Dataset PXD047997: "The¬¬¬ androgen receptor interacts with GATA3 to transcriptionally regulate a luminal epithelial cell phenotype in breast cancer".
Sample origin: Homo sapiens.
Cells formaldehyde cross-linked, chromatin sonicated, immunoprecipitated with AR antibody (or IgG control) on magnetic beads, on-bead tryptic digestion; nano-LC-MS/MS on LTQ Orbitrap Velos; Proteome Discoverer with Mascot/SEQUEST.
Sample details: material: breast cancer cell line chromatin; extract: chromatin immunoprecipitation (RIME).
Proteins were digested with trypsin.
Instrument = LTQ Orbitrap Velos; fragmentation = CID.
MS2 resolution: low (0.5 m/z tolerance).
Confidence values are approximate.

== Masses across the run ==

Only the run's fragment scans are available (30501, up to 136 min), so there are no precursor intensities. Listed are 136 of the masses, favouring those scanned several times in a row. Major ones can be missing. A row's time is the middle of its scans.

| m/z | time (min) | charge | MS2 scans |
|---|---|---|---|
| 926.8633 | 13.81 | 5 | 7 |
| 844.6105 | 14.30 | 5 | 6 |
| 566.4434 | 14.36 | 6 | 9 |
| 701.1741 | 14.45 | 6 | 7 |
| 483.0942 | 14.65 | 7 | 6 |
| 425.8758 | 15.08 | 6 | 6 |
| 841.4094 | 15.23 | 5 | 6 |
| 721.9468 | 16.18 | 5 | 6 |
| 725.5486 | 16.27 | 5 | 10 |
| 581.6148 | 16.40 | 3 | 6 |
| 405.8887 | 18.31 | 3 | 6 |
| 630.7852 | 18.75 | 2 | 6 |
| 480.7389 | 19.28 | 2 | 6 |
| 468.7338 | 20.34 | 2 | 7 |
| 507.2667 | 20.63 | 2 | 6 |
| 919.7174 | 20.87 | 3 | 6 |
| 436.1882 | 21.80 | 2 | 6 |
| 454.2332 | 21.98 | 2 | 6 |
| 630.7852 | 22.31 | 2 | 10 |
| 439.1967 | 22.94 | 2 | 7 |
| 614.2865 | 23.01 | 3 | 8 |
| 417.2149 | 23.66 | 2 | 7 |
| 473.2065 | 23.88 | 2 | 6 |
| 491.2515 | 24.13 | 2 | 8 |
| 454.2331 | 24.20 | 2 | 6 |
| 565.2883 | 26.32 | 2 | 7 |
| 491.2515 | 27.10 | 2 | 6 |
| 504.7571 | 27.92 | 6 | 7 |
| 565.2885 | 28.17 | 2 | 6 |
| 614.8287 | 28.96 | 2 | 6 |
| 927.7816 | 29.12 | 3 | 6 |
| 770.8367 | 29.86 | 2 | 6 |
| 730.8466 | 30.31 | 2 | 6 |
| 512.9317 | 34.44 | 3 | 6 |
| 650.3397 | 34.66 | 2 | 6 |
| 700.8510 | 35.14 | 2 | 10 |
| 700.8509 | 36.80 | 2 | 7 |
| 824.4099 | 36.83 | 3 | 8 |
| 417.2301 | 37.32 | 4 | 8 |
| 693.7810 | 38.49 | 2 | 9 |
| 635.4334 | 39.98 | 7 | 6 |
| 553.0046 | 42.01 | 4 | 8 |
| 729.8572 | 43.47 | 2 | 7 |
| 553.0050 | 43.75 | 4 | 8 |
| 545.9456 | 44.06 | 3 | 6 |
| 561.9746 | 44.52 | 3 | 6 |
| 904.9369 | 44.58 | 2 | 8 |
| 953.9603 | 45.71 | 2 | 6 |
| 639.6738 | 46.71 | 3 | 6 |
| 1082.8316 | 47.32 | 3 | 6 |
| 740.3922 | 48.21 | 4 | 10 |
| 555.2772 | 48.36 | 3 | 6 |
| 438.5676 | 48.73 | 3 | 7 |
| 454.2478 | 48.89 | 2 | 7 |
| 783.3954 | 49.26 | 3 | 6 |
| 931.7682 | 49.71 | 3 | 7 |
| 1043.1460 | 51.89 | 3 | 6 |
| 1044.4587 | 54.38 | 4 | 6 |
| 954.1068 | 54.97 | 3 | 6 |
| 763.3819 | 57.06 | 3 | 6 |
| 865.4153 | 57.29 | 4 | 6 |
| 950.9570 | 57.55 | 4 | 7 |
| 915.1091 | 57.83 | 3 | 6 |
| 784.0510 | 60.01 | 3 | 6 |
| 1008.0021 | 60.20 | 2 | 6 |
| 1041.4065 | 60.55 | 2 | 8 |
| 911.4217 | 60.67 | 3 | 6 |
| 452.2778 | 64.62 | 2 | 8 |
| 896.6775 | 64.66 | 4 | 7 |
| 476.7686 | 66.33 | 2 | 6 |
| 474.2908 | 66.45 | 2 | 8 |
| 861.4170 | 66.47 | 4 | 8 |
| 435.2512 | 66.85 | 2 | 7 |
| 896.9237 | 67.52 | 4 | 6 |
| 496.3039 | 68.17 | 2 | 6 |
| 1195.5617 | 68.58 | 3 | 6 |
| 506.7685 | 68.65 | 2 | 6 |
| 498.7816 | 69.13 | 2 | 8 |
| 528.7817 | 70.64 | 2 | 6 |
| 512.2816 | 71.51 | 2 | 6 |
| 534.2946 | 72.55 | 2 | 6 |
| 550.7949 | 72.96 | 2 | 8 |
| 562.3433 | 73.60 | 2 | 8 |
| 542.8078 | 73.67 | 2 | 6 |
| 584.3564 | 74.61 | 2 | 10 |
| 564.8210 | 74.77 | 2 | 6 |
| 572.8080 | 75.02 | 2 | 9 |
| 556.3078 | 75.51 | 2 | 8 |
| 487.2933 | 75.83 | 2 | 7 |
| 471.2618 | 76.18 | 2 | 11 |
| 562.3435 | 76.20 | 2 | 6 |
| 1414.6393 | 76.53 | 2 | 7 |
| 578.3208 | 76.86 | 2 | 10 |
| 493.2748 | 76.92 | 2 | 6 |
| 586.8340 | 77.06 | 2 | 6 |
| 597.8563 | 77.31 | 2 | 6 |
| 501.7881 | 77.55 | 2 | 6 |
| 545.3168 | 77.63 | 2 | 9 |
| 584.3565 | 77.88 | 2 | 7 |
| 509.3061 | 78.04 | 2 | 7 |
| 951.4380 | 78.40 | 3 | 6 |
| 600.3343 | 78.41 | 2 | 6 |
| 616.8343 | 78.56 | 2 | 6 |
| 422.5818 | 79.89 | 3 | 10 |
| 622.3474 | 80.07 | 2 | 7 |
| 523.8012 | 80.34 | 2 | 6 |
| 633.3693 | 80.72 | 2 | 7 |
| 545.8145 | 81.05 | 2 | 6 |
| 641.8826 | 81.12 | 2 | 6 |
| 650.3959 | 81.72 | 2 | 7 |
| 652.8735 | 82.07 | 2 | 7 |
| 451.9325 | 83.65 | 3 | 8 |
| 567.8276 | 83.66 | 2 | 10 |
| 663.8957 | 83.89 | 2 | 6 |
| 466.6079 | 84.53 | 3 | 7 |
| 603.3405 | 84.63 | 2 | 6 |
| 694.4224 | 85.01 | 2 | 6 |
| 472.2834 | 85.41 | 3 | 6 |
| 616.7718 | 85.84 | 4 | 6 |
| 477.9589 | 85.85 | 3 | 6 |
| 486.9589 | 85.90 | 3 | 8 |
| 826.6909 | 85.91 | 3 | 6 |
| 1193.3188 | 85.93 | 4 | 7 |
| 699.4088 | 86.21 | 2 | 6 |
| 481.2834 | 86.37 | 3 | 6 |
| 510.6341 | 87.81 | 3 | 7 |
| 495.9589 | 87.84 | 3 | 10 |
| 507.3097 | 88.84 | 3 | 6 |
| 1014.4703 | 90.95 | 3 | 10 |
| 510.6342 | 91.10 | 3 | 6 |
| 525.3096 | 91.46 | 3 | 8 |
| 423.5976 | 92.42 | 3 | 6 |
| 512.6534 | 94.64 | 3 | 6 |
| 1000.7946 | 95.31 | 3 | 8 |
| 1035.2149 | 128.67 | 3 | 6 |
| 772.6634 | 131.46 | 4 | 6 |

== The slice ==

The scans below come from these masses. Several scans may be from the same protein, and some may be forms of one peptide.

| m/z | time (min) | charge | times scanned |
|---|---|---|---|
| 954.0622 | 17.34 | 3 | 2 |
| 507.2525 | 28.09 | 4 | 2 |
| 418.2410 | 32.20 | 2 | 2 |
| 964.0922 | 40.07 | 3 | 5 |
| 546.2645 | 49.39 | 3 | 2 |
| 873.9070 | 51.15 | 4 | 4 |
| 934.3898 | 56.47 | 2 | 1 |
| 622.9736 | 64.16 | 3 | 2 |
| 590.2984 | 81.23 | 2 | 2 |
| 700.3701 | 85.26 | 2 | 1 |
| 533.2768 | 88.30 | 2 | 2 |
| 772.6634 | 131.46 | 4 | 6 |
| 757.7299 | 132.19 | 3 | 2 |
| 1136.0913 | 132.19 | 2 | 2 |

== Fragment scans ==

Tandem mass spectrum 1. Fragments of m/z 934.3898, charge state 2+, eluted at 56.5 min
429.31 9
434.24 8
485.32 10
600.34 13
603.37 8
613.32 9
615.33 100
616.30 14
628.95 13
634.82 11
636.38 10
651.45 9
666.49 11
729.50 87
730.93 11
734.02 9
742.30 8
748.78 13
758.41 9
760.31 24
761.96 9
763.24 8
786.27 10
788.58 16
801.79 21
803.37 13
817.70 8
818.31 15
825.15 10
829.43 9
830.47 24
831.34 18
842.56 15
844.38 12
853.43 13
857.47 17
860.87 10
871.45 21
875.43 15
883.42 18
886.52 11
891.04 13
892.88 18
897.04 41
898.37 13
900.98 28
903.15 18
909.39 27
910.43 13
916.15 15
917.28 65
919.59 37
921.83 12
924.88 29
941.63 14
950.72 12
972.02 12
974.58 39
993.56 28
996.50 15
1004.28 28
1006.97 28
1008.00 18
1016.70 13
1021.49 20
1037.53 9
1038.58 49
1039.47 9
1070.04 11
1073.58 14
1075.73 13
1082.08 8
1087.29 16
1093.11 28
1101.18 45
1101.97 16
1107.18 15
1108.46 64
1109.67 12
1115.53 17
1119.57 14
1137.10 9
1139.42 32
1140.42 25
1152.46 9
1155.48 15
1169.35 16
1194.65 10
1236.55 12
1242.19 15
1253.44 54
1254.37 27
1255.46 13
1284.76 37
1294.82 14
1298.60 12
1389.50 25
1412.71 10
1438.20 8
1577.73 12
What each peak is:
615.33: y6
616.30: y6 M+1
729.50: y7
742.30: b6-H2O
760.31: b6
830.47: y8
875.43: b7
993.56: y9
1038.58: b8
1039.47: b8 M+1
1108.46: y10
1139.42: b9
1140.42: b9 M+1
1253.44: b10
1254.37: b10 M+1
1577.73: b13
Shortlist:
#1 NDQDTWDYTNPNLSGQ - strong

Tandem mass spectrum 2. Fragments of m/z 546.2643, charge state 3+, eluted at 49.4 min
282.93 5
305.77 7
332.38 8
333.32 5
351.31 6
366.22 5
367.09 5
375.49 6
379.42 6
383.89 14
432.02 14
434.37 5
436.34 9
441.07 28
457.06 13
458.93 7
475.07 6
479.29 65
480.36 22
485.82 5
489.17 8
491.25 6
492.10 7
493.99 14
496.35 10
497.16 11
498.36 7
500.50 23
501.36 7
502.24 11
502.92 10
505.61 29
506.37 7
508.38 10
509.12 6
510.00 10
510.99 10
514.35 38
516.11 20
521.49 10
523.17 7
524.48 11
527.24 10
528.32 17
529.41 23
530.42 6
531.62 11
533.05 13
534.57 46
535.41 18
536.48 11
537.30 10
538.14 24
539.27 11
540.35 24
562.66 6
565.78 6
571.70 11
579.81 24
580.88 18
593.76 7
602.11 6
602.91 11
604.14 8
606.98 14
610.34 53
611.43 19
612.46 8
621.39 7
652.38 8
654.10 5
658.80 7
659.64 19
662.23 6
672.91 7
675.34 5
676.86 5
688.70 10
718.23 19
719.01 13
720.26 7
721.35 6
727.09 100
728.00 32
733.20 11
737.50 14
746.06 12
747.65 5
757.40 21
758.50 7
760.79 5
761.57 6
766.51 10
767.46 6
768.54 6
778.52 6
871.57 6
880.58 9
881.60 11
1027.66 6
What each peak is:
332.38: y3
383.89: b7++
436.34: y7++
441.07: b8++
479.29: y4
480.36: y4 M+1
493.99: y8++
514.35: b9++
540.35: precursor-H2O+++
579.81: b10++
610.34: y5
611.43: y5 M+1
727.09: y12++
746.06: b13++
757.40: y6
758.50: y6 M+1
766.51: b7
767.46: b7 M+1
871.57: y7
880.58: b8
Shortlist:
#1 AITHLN(deam)N(deam)NFMFGQK - moderate

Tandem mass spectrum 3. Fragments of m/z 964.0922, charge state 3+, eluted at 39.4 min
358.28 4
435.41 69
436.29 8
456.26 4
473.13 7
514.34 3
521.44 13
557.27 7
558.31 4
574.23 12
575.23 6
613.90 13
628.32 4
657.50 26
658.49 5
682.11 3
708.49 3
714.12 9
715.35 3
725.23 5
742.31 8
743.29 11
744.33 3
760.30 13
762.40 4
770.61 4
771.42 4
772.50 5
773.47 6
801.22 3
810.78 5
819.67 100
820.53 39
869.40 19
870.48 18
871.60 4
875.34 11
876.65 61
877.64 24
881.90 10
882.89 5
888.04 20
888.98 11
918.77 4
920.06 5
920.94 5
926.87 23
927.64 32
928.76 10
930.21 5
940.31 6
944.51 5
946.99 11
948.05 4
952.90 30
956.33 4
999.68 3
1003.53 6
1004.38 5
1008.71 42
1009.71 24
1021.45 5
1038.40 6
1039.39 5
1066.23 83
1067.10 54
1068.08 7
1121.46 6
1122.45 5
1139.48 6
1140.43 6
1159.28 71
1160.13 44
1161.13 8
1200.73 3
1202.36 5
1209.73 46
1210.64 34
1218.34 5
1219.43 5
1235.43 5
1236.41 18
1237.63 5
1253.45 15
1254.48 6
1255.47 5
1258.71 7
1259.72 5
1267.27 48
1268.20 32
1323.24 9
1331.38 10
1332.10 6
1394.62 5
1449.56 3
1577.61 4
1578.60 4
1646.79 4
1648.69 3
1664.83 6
Relative to scan 1, the neutral mass is about 1022.49 Da heavier. Recurring here: scan 1's b6, b7, b8, b9, b10 and b13.
What each peak is:
435.41: y8++
473.13: b4
514.34: y4
521.44: y10++
557.27: b5-NH3
574.23: b5
613.90: y12++
628.32: y5
657.50: y13++
714.12: y14++
742.31: b6-H2O
743.29: b6-NH3
744.33: b6-NH3 M+1
760.30: b6
772.50: y7
819.67: y16++
869.40: y8
875.34: b7
876.65: y17++
881.90: y24-H2O+++
888.04: y24+++
926.87: y18++
1008.71: y19++
1021.45: b8-NH3
1038.40: b8
1066.23: y20++
1121.46: b9-H2O
1139.48: b9
1159.28: y21++
1209.73: y22++
1235.43: b10-H2O
1236.41: b10-NH3
1253.45: b10
1254.48: b10 M+1
1267.27: y23++
1331.38: y24++
1577.61: b13
1578.60: b13 M+1
1664.83: b14
Shortlist:
#1 NDQDTWDYTNPNLSGQGDPGSNPNKR - very strong

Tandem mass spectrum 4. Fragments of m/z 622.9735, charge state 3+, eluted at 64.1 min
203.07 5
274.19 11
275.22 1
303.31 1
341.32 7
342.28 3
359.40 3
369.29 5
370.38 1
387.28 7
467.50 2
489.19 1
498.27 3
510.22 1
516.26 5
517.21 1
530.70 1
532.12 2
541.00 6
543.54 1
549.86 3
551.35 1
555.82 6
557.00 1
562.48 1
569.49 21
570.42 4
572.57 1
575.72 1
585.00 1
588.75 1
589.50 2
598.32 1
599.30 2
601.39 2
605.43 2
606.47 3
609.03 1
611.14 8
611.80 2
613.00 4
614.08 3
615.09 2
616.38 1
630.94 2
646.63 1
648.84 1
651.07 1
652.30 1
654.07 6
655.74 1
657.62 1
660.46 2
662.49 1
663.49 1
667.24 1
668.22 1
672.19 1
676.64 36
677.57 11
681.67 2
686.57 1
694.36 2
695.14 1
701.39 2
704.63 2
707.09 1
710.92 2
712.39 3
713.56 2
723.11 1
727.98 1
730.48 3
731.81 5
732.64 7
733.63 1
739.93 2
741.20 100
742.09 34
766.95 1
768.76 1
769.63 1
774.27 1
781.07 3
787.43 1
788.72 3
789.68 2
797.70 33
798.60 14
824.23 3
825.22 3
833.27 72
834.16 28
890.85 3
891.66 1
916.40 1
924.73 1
What each peak is:
203.07: b2
274.19: b3
369.29: b4-H2O
370.38: b4-H2O M+1
387.28: b4
498.27: b5-H2O
516.26: b5
517.21: b5 M+1
541.00: y8++
569.49: y9++ or y4
676.64: y11++
712.39: b7-H2O
713.56: b7-H2O M+1
730.48: b7
741.20: y12++
797.70: y13++
833.27: y14++
Shortlist:
#1 SDALETLGFLNHYQMK - very strong

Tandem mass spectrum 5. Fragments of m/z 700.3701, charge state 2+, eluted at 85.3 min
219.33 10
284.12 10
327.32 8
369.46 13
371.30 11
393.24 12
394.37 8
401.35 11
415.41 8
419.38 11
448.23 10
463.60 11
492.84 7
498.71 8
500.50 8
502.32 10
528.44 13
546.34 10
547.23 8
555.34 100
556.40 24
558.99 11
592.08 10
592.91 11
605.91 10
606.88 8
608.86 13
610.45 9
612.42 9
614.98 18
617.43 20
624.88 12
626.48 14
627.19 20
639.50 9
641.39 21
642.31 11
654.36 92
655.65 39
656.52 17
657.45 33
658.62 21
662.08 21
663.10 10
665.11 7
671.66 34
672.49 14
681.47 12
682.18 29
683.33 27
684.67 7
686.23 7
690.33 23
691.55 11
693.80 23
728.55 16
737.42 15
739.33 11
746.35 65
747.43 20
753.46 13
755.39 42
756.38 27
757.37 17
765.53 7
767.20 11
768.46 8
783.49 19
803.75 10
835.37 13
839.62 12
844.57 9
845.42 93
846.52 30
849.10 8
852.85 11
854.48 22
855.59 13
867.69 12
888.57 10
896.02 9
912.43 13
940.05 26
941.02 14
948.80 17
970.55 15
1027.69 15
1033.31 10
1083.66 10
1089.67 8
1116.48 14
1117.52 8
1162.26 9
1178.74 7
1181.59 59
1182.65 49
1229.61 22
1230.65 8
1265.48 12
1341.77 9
What each peak is:
284.12: b3
371.30: a4
546.34: y5
555.34: b6
556.40: b6 M+1
617.43: y6
654.36: b7
746.35: y7
747.43: y7 M+1
765.53: b8-H2O
783.49: b8
845.42: y8
846.52: y8 M+1
854.48: b9
855.59: b9 M+1
1116.48: y11
1117.52: y11 M+1
1181.59: b12
1182.65: b12 M+1
1229.61: y12
1230.65: y12 M+1
Shortlist:
#1 GLIDGVVEADLVEA - very strong

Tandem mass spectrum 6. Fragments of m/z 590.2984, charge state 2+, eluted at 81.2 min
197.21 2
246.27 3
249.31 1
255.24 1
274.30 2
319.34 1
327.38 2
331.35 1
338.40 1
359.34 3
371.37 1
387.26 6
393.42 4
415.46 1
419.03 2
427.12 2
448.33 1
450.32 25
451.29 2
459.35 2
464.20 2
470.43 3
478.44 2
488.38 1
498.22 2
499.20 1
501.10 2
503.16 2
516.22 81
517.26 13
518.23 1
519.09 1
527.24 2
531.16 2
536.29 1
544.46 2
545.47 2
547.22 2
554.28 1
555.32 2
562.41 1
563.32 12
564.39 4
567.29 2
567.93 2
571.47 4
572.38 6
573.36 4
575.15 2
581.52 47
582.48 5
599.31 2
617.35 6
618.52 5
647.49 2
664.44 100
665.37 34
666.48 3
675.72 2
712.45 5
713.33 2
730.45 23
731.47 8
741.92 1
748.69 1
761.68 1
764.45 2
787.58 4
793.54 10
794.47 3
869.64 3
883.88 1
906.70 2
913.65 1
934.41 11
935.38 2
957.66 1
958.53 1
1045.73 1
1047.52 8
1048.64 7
Compared with scan 4, this peptide measures about 687.32 Da lighter. Recurring here: scan 4's b4, b5 and b7.
What each peak is:
359.34: a4
387.26: b4
393.42: y3
450.32: y4
451.29: y4 M+1
498.22: b5-H2O
516.22: b5
517.26: b5 M+1
563.32: y5
564.39: y5 M+1
581.52: precursor-H2O++
617.35: b6
664.44: y6
665.37: y6 M+1
712.45: b7-H2O
713.33: b7-H2O M+1
730.45: b7
731.47: b7 M+1
787.58: b8
793.54: y7
794.47: y7 M+1
934.41: b9
935.38: b9 M+1
1047.52: b10
Shortlist:
#1 SDALETLGFLN - very strong

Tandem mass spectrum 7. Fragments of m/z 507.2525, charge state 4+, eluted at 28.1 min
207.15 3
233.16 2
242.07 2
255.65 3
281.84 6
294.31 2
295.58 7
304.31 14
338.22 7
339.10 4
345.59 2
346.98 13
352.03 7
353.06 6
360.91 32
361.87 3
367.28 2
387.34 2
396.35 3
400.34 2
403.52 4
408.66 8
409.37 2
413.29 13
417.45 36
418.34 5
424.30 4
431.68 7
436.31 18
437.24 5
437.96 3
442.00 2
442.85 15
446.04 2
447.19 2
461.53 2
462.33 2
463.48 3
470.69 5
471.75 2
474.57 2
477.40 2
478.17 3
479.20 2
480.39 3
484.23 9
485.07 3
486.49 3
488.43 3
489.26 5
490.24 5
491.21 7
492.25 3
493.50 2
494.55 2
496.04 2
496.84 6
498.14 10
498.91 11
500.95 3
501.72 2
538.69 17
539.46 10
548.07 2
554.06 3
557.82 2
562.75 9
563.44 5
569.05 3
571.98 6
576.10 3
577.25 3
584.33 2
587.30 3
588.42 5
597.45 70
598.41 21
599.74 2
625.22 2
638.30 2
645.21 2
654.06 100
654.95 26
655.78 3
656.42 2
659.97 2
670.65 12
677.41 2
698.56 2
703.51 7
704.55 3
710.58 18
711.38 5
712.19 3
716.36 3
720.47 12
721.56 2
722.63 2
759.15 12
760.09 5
What each peak is:
304.31: b5++
360.91: b6++
413.29: b3
417.45: b7++
436.31: y13+++
442.85: y9++
538.69: y16+++
562.75: b10-H2O++
587.30: y6
597.45: y12++
654.06: y13++
710.58: y14++
716.36: y7
720.47: b6 or b13++
759.15: y15++
Shortlist:
#1 QRQPPLLGDHPAEYGGPHG - very strong

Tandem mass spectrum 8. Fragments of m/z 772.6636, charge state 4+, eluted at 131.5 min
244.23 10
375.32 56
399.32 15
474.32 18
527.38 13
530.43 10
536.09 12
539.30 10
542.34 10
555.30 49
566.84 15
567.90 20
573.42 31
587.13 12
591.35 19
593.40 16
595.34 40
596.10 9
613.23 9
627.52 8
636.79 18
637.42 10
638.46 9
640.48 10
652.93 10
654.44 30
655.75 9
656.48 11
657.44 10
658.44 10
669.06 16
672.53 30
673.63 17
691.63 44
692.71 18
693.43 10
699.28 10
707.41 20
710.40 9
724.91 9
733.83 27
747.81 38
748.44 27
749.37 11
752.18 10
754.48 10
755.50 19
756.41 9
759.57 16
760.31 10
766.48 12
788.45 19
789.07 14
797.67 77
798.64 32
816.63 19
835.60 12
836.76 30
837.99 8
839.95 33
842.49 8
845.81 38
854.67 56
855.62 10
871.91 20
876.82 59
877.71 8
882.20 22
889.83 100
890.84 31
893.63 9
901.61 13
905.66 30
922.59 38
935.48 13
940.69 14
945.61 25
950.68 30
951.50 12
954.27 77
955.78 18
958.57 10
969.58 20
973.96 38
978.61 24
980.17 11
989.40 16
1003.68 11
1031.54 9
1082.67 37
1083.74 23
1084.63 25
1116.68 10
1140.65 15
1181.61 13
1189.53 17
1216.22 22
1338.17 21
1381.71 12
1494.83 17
What each peak is:
244.23: y2
375.32: y3
399.32: b4
474.32: y4
527.38: a6
555.30: b6
573.42: y5
595.34: y11++
654.44: b7
669.06: y12++
672.53: y6
673.63: y6 M+1
691.63: b14++
747.81: b15++
755.50: a8
797.67: y14++
835.60: y7
876.82: b17++
889.83: y16++
922.59: y8
954.27: y17++
969.58: b10
978.61: b19++
1003.68: y18++
1082.67: b11
1381.71: b14
1494.83: b15
Shortlist:
#1 GLIDGVVEADLVEALQEFGPISYVVVMPK - very strong

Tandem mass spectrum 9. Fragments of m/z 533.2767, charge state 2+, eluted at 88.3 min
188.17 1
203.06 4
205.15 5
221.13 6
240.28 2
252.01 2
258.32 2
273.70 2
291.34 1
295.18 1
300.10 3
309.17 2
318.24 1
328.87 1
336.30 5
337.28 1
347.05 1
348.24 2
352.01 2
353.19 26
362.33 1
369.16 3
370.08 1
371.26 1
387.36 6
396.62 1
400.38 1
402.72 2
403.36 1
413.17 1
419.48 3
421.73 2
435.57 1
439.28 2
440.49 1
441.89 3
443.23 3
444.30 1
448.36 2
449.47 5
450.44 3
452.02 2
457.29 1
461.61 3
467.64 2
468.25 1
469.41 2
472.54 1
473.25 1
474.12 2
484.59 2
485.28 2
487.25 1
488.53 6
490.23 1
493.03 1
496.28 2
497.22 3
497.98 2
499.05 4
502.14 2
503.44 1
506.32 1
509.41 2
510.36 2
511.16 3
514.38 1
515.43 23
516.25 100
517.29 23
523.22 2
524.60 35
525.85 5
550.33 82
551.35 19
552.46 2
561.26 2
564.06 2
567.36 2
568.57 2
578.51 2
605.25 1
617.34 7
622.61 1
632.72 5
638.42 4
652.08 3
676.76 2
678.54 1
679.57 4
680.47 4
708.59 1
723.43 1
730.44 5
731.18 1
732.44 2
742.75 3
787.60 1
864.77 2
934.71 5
Compared with scan 6, this peptide measures about 114.04 Da lighter. The peaks in common include that scan's b4, b5, b6, b7 and b9. Moved by the same mass: scan 6's y4 to 336.30 (y3 here), y5 to 449.47 (y4 here), y6 to 550.33 (y5 here), y7 to 679.57 (y6 here).
What each peak is:
203.06: b2
336.30: y3
369.16: b4-H2O
387.36: b4
449.47: y4
516.25: b5
517.29: b5 M+1
524.60: precursor-H2O++
550.33: y5
551.35: y5 M+1
617.34: b6
679.57: y6
730.44: b7
934.71: b9
Shortlist:
#1 SDALETLGFL - very strong

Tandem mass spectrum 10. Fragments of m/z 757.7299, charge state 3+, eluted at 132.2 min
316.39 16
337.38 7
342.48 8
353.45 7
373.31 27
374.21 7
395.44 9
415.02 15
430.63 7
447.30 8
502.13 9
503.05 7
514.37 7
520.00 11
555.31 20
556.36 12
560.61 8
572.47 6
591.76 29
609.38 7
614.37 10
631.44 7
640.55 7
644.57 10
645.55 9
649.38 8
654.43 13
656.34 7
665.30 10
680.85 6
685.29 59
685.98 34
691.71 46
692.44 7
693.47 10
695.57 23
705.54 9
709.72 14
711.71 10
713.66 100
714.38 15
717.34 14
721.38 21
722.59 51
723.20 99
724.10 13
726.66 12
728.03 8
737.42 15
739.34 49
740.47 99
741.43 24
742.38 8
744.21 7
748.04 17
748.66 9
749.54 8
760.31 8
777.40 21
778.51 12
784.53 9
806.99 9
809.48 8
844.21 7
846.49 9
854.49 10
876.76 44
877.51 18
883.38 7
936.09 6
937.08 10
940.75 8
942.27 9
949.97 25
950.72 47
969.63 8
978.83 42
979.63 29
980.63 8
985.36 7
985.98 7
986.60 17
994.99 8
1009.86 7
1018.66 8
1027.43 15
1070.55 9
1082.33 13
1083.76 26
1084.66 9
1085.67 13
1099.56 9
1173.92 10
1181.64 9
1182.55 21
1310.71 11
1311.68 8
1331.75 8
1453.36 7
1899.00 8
Against scan 8, this peptide measures about 816.46 Da lighter. Recurring here: that scan's b6, b7, b14++, b15++, b17++ and b19++.
What each peak is:
316.39: y3
373.31: y4
374.21: y4 M+1
555.31: b6
591.76: b12++
631.44: y6-H2O
649.38: y6
654.43: b7
691.71: b14++
739.34: b15-H2O++
748.04: b15++
760.31: y7-NH3
777.40: y7
778.51: y7 M+1
854.49: b9
876.76: b17++
949.97: b18++
978.83: b19++
1027.43: b20++
1083.76: b21++
1181.64: b12
1310.71: b13
1311.68: b13 M+1
1899.00: b18
Shortlist:
#1 GLIDGVVEADLVEALQEFGPIS - strong

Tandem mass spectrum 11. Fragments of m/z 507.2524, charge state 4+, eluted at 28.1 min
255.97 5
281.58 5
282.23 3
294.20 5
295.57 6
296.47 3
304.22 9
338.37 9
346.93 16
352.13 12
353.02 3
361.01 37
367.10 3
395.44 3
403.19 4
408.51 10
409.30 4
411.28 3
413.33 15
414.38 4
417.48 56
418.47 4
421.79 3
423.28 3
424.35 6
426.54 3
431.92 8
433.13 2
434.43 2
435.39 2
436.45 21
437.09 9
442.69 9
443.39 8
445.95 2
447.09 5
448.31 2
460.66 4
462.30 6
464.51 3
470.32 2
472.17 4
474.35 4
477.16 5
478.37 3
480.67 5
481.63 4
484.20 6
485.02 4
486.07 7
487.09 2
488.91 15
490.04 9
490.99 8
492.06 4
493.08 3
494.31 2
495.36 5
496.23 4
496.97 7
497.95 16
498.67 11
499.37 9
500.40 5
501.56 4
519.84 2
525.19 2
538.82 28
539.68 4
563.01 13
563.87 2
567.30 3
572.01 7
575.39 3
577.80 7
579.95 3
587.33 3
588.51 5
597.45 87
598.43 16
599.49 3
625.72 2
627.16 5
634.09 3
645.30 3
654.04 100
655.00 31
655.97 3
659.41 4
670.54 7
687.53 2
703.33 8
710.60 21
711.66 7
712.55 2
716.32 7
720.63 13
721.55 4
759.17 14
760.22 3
Same precursor as scan 7 and at about the same time. Recurring here: scan 7's y7, y9++, y12++, y13++, y13+++, y14++, y15++ and y16+++.
What each peak is:
304.22: b5++
361.01: b6++
413.33: b3
414.38: b3 M+1
417.48: b7++
436.45: y13+++
442.69: y9++
538.82: y16+++
563.01: b10-H2O++
587.33: y6
597.45: y12++
654.04: y13++
703.33: b6-NH3
710.60: y14++
716.32: y7
720.63: b13++ or b6
759.17: y15++
Shortlist:
#1 QRQPPLLGDHPAEYGGPHG - very strong

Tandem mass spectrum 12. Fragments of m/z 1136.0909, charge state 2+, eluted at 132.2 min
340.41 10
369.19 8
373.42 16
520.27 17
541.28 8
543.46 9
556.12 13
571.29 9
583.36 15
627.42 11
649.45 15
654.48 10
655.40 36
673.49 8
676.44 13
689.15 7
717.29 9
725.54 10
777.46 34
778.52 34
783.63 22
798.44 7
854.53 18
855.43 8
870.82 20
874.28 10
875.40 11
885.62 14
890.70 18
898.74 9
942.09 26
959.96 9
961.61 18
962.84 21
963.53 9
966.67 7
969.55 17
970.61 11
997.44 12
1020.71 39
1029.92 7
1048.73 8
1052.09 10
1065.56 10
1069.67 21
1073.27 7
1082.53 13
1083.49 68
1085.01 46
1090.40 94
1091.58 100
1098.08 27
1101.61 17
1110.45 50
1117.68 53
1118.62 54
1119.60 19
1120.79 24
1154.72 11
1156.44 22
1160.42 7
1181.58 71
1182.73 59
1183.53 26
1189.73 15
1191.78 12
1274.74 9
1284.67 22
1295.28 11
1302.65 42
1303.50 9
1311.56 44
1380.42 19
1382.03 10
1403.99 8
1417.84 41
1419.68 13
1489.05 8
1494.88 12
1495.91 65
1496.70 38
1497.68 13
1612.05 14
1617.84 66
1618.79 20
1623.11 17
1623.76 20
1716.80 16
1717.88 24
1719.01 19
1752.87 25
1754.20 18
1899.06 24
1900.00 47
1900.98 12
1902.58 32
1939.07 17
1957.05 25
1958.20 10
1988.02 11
The same neutral mass as scan 10, at another charge and at about the same time. Recurring here: scan 10's b7, b9, b12, b18, y4, y6 and y7.
What each peak is:
373.42: y4
520.27: y5
649.45: y6
654.48: b7
777.46: y7
783.63: b8
854.53: b9
855.43: b9 M+1
890.70: y8
961.61: y9
969.55: b10
970.61: b10 M+1
1073.27: y10-NH3
1082.53: b11
1090.40: y10
1181.58: b12
1182.73: b12 M+1
1189.73: y11
1284.67: y12-H2O
1302.65: y12
1303.50: y12 M+1
1417.84: y13
1489.05: y14
1494.88: b15
1617.84: y15
1618.79: y15 M+1
1716.80: y16
1899.06: b18
1939.07: b19-NH3
1988.02: y19
Shortlist:
#1 GLIDGVVEADLVEALQEFGPIS - very strong

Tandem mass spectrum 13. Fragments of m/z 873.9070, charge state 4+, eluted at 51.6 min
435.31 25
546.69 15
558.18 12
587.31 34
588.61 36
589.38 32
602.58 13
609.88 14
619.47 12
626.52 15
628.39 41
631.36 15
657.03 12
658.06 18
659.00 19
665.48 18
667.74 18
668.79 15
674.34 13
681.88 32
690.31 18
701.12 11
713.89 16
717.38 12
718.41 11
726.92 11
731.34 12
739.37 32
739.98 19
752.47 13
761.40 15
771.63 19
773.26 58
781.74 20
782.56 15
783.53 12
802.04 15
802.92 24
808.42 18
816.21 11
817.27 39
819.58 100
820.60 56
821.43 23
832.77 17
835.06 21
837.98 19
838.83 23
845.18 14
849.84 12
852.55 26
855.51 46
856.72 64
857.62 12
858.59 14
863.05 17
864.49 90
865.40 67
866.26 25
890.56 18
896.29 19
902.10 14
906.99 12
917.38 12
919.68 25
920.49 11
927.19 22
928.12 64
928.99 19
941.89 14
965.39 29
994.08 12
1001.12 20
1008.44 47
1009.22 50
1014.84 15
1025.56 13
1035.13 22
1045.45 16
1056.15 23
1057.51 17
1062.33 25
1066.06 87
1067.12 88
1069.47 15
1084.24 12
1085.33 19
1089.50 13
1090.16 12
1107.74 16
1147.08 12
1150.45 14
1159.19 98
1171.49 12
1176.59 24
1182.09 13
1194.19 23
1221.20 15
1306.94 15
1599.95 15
Compared with scan 3, this peptide measures about 602.34 Da heavier. Recurring here: scan 3's y5, y16++, y18++, y19++, y20++ and y21++. Shifted by that mass: that scan's b5 to 1176.59 (b10 here).
What each peak is:
628.39: y5
681.88: b11++
717.38: b6
739.37: b12++
773.26: y21+++
819.58: y16++
927.19: y18++
928.12: b15++
1008.44: y19++
1066.06: y20++
1159.19: y21++
1176.59: b10
Shortlist:
#1 LNVFKN(deam)DQDTWDYTNPNLSGQGDPGSNPNKR - weak
#2 LN(deam)VFKNDQDTWDYTNPNLSGQGDPGSNPNKR - very weak
The doubt is over which residue is modified.

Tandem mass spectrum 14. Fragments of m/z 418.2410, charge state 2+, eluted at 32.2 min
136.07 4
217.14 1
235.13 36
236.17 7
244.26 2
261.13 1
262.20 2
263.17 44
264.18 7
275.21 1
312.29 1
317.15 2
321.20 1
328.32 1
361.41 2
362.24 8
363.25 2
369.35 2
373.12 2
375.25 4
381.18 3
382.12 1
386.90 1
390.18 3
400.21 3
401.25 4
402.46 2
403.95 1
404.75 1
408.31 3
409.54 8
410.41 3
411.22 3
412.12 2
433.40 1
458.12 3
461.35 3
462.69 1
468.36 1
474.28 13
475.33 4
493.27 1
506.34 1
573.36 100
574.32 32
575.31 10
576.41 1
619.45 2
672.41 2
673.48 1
Relative to scan 8, the neutral mass is about 2252.16 Da lighter. Recurring here: scan 8's y3, y4 and y5.
What each peak is:
235.13: a2
263.17: b2
362.24: b3
363.25: b3 M+1
375.25: y3
461.35: b4
474.28: y4
475.33: y4 M+1
573.36: y5
574.32: y5 M+1
Shortlist:
#1 YVVVMPK - very strong

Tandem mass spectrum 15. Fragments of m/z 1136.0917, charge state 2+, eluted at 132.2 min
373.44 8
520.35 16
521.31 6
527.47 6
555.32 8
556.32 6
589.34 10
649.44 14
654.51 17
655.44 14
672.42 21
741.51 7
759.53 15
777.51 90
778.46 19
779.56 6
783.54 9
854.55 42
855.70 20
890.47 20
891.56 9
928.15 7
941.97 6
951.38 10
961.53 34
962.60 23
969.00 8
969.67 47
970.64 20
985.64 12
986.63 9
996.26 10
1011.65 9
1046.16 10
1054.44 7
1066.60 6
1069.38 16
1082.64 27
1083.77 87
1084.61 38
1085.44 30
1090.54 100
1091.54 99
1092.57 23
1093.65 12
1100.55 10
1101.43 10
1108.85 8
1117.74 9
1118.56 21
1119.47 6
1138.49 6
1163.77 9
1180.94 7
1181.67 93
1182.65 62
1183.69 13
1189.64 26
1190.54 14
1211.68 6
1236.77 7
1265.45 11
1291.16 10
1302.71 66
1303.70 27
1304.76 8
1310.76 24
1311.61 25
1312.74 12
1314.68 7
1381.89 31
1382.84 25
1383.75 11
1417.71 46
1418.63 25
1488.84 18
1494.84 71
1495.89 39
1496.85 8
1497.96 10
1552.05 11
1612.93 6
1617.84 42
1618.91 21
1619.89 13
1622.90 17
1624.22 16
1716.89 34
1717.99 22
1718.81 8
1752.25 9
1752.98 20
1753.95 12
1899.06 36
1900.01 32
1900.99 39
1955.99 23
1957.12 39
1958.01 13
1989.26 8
Same neutral mass as scan 10, at another charge and at about the same time. Shared peaks include scan 10's b6, b7, b9, b12, b13, b18, y6 and y7.
What each peak is:
520.35: y5
521.31: y5 M+1
527.47: a6
555.32: b6
649.44: y6
654.51: b7
777.51: y7
778.46: y7 M+1
783.54: b8
854.55: b9
855.70: b9 M+1
890.47: y8
891.56: y8 M+1
961.53: y9
962.60: y9 M+1
969.67: b10
970.64: b10 M+1
1082.64: b11
1090.54: y10
1181.67: b12
1182.65: b12 M+1
1189.64: y11
1190.54: y11 M+1
1302.71: y12
1303.70: y12 M+1
1310.76: b13
1311.61: b13 M+1
1381.89: b14
1382.84: b14 M+1
1417.71: y13
1418.63: y13 M+1
1488.84: y14
1494.84: b15
1495.89: b15 M+1
1617.84: y15
1618.91: y15 M+1
1622.90: b16
1716.89: y16
1717.99: y16 M+1
1899.06: b18
1900.01: b18 M+1
1955.99: b19
Shortlist:
#1 GLIDGVVEADLVEALQEFGPIS - very strong

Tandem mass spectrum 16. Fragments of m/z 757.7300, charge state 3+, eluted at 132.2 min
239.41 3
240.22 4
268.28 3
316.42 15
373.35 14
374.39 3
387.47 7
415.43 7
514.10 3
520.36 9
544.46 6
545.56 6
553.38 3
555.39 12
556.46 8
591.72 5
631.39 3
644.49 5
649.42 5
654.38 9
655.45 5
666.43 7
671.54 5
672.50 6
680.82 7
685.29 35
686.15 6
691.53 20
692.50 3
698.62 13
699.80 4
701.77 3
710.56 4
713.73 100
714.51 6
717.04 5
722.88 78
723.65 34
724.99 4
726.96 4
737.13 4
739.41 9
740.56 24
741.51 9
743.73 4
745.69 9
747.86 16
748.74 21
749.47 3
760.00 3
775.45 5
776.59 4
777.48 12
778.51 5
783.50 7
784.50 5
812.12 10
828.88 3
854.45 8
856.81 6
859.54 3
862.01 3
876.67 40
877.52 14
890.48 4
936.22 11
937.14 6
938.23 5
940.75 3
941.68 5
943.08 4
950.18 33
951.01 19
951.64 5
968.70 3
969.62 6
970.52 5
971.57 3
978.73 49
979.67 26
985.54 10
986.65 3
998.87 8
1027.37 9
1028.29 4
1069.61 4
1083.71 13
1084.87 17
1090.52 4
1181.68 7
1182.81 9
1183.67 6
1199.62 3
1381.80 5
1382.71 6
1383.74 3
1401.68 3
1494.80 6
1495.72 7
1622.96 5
Same precursor as scan 10 and at about the same time. Recurring here: that scan's b17++, b18++, b19++, b20++, b21++, y4, y6 and y7.
What each peak is:
316.42: y3 or y6-H2O++
373.35: y4
374.39: y4 M+1
520.36: y5
555.39: b6
631.39: y6-H2O
649.42: y6
654.38: b7
655.45: b7 M+1
691.53: b14++
747.86: b15++
777.48: y7
778.51: y7 M+1
783.50: b8
784.50: b8 M+1
812.12: b16++
854.45: b9
876.67: b17++
890.48: y8
950.18: b18++
951.64: b10-H2O
969.62: b10
970.52: b10 M+1
978.73: b19++
1027.37: b20++
1083.71: b21++
1181.68: b12
1381.80: b14
1382.71: b14 M+1
1494.80: b15
1495.72: b15 M+1
1622.96: b16
Shortlist:
#1 GLIDGVVEADLVEALQEFGPIS - strong

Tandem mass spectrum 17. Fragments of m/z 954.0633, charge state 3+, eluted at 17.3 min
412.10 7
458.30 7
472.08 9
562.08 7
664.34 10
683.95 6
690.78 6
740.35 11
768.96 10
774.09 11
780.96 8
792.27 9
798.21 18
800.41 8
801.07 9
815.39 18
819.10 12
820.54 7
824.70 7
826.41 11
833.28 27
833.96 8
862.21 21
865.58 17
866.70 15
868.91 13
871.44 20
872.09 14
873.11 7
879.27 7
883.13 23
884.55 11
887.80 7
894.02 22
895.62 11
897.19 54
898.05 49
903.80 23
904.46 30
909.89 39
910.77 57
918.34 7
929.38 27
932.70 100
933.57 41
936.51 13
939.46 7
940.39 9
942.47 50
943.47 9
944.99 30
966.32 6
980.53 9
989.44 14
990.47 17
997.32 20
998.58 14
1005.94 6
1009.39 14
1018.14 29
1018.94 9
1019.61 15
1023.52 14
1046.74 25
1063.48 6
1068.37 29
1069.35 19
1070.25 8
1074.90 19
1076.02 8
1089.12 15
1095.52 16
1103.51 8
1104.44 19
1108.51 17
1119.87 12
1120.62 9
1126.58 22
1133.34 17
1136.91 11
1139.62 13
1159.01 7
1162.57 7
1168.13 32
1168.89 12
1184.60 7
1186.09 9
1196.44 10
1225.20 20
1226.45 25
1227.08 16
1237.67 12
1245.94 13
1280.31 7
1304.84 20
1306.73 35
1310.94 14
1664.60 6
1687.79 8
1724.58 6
What each peak is:
412.10: y3
458.30: b4
740.35: b17++
768.96: b18++
815.39: b8
826.41: y8
833.28: b20++
883.13: y9
887.80: b22-H2O++
897.19: b22++
909.89: b33+++
932.70: b23++
940.39: y10
989.44: b25++
997.32: y11
1018.14: b26++
1023.52: y26++
1046.74: b27++
1063.48: b10-NH3
1068.37: y12
1069.35: y12 M+1
1074.90: b28++
1103.51: b29++
1139.62: y13
1159.01: b30-H2O++
1168.13: b30++
1196.44: y14
1225.20: b31++
1306.73: b32++
1664.60: b20
Shortlist:
#1 LKTDNAGDQHGGGGGGGGGAGAAGGGGGGENYDD - very strong

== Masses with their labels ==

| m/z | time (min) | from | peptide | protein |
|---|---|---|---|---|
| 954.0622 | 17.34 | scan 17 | LKTDNAGDQHGGGGGGGGGAGAAGGGGGGENYDD | HNRNPL |
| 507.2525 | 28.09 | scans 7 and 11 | QRQPPLLGDHPAEYGGPHG | HNRNPL |
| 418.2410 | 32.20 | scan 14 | YVVVMPK | HNRNPL |
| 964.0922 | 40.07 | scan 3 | NDQDTWDYTNPNLSGQGDPGSNPNKR | HNRNPL |
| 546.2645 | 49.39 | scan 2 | AITHLN(deam)N(deam)NFMFGQK (uncertain) | HNRNPL, if the peptide is right |
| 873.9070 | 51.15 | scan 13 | LNVFKN(deam)DQDTWDYTNPNLSGQGDPGSNPNKR (site uncertain) | HNRNPL |
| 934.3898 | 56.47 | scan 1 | NDQDTWDYTNPNLSGQ | HNRNPL |
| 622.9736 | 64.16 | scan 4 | SDALETLGFLNHYQMK | HNRNPL |
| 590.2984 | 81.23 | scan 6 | SDALETLGFLN | HNRNPL |
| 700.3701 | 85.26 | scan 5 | GLIDGVVEADLVEA | HNRNPL |
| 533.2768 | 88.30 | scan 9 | SDALETLGFL | HNRNPL |
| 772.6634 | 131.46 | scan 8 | GLIDGVVEADLVEALQEFGPISYVVVMPK | HNRNPL |
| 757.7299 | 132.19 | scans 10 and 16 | GLIDGVVEADLVEALQEFGPIS | HNRNPL |
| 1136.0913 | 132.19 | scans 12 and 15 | GLIDGVVEADLVEALQEFGPIS | HNRNPL |

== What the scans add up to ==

- Scans 1, 3, 4, 5, 6, 7, 8, 9, 10, 11, 12, 13, 14, 15, 16 and 17: 12 peptides of Heterogeneous nuclear ribonucleoprotein L (HNRNPL, P14866). These scans cover residues 61-94, 108-136, 273-322 and 553-568 of its 589 residues. Scan 2 may belong here too.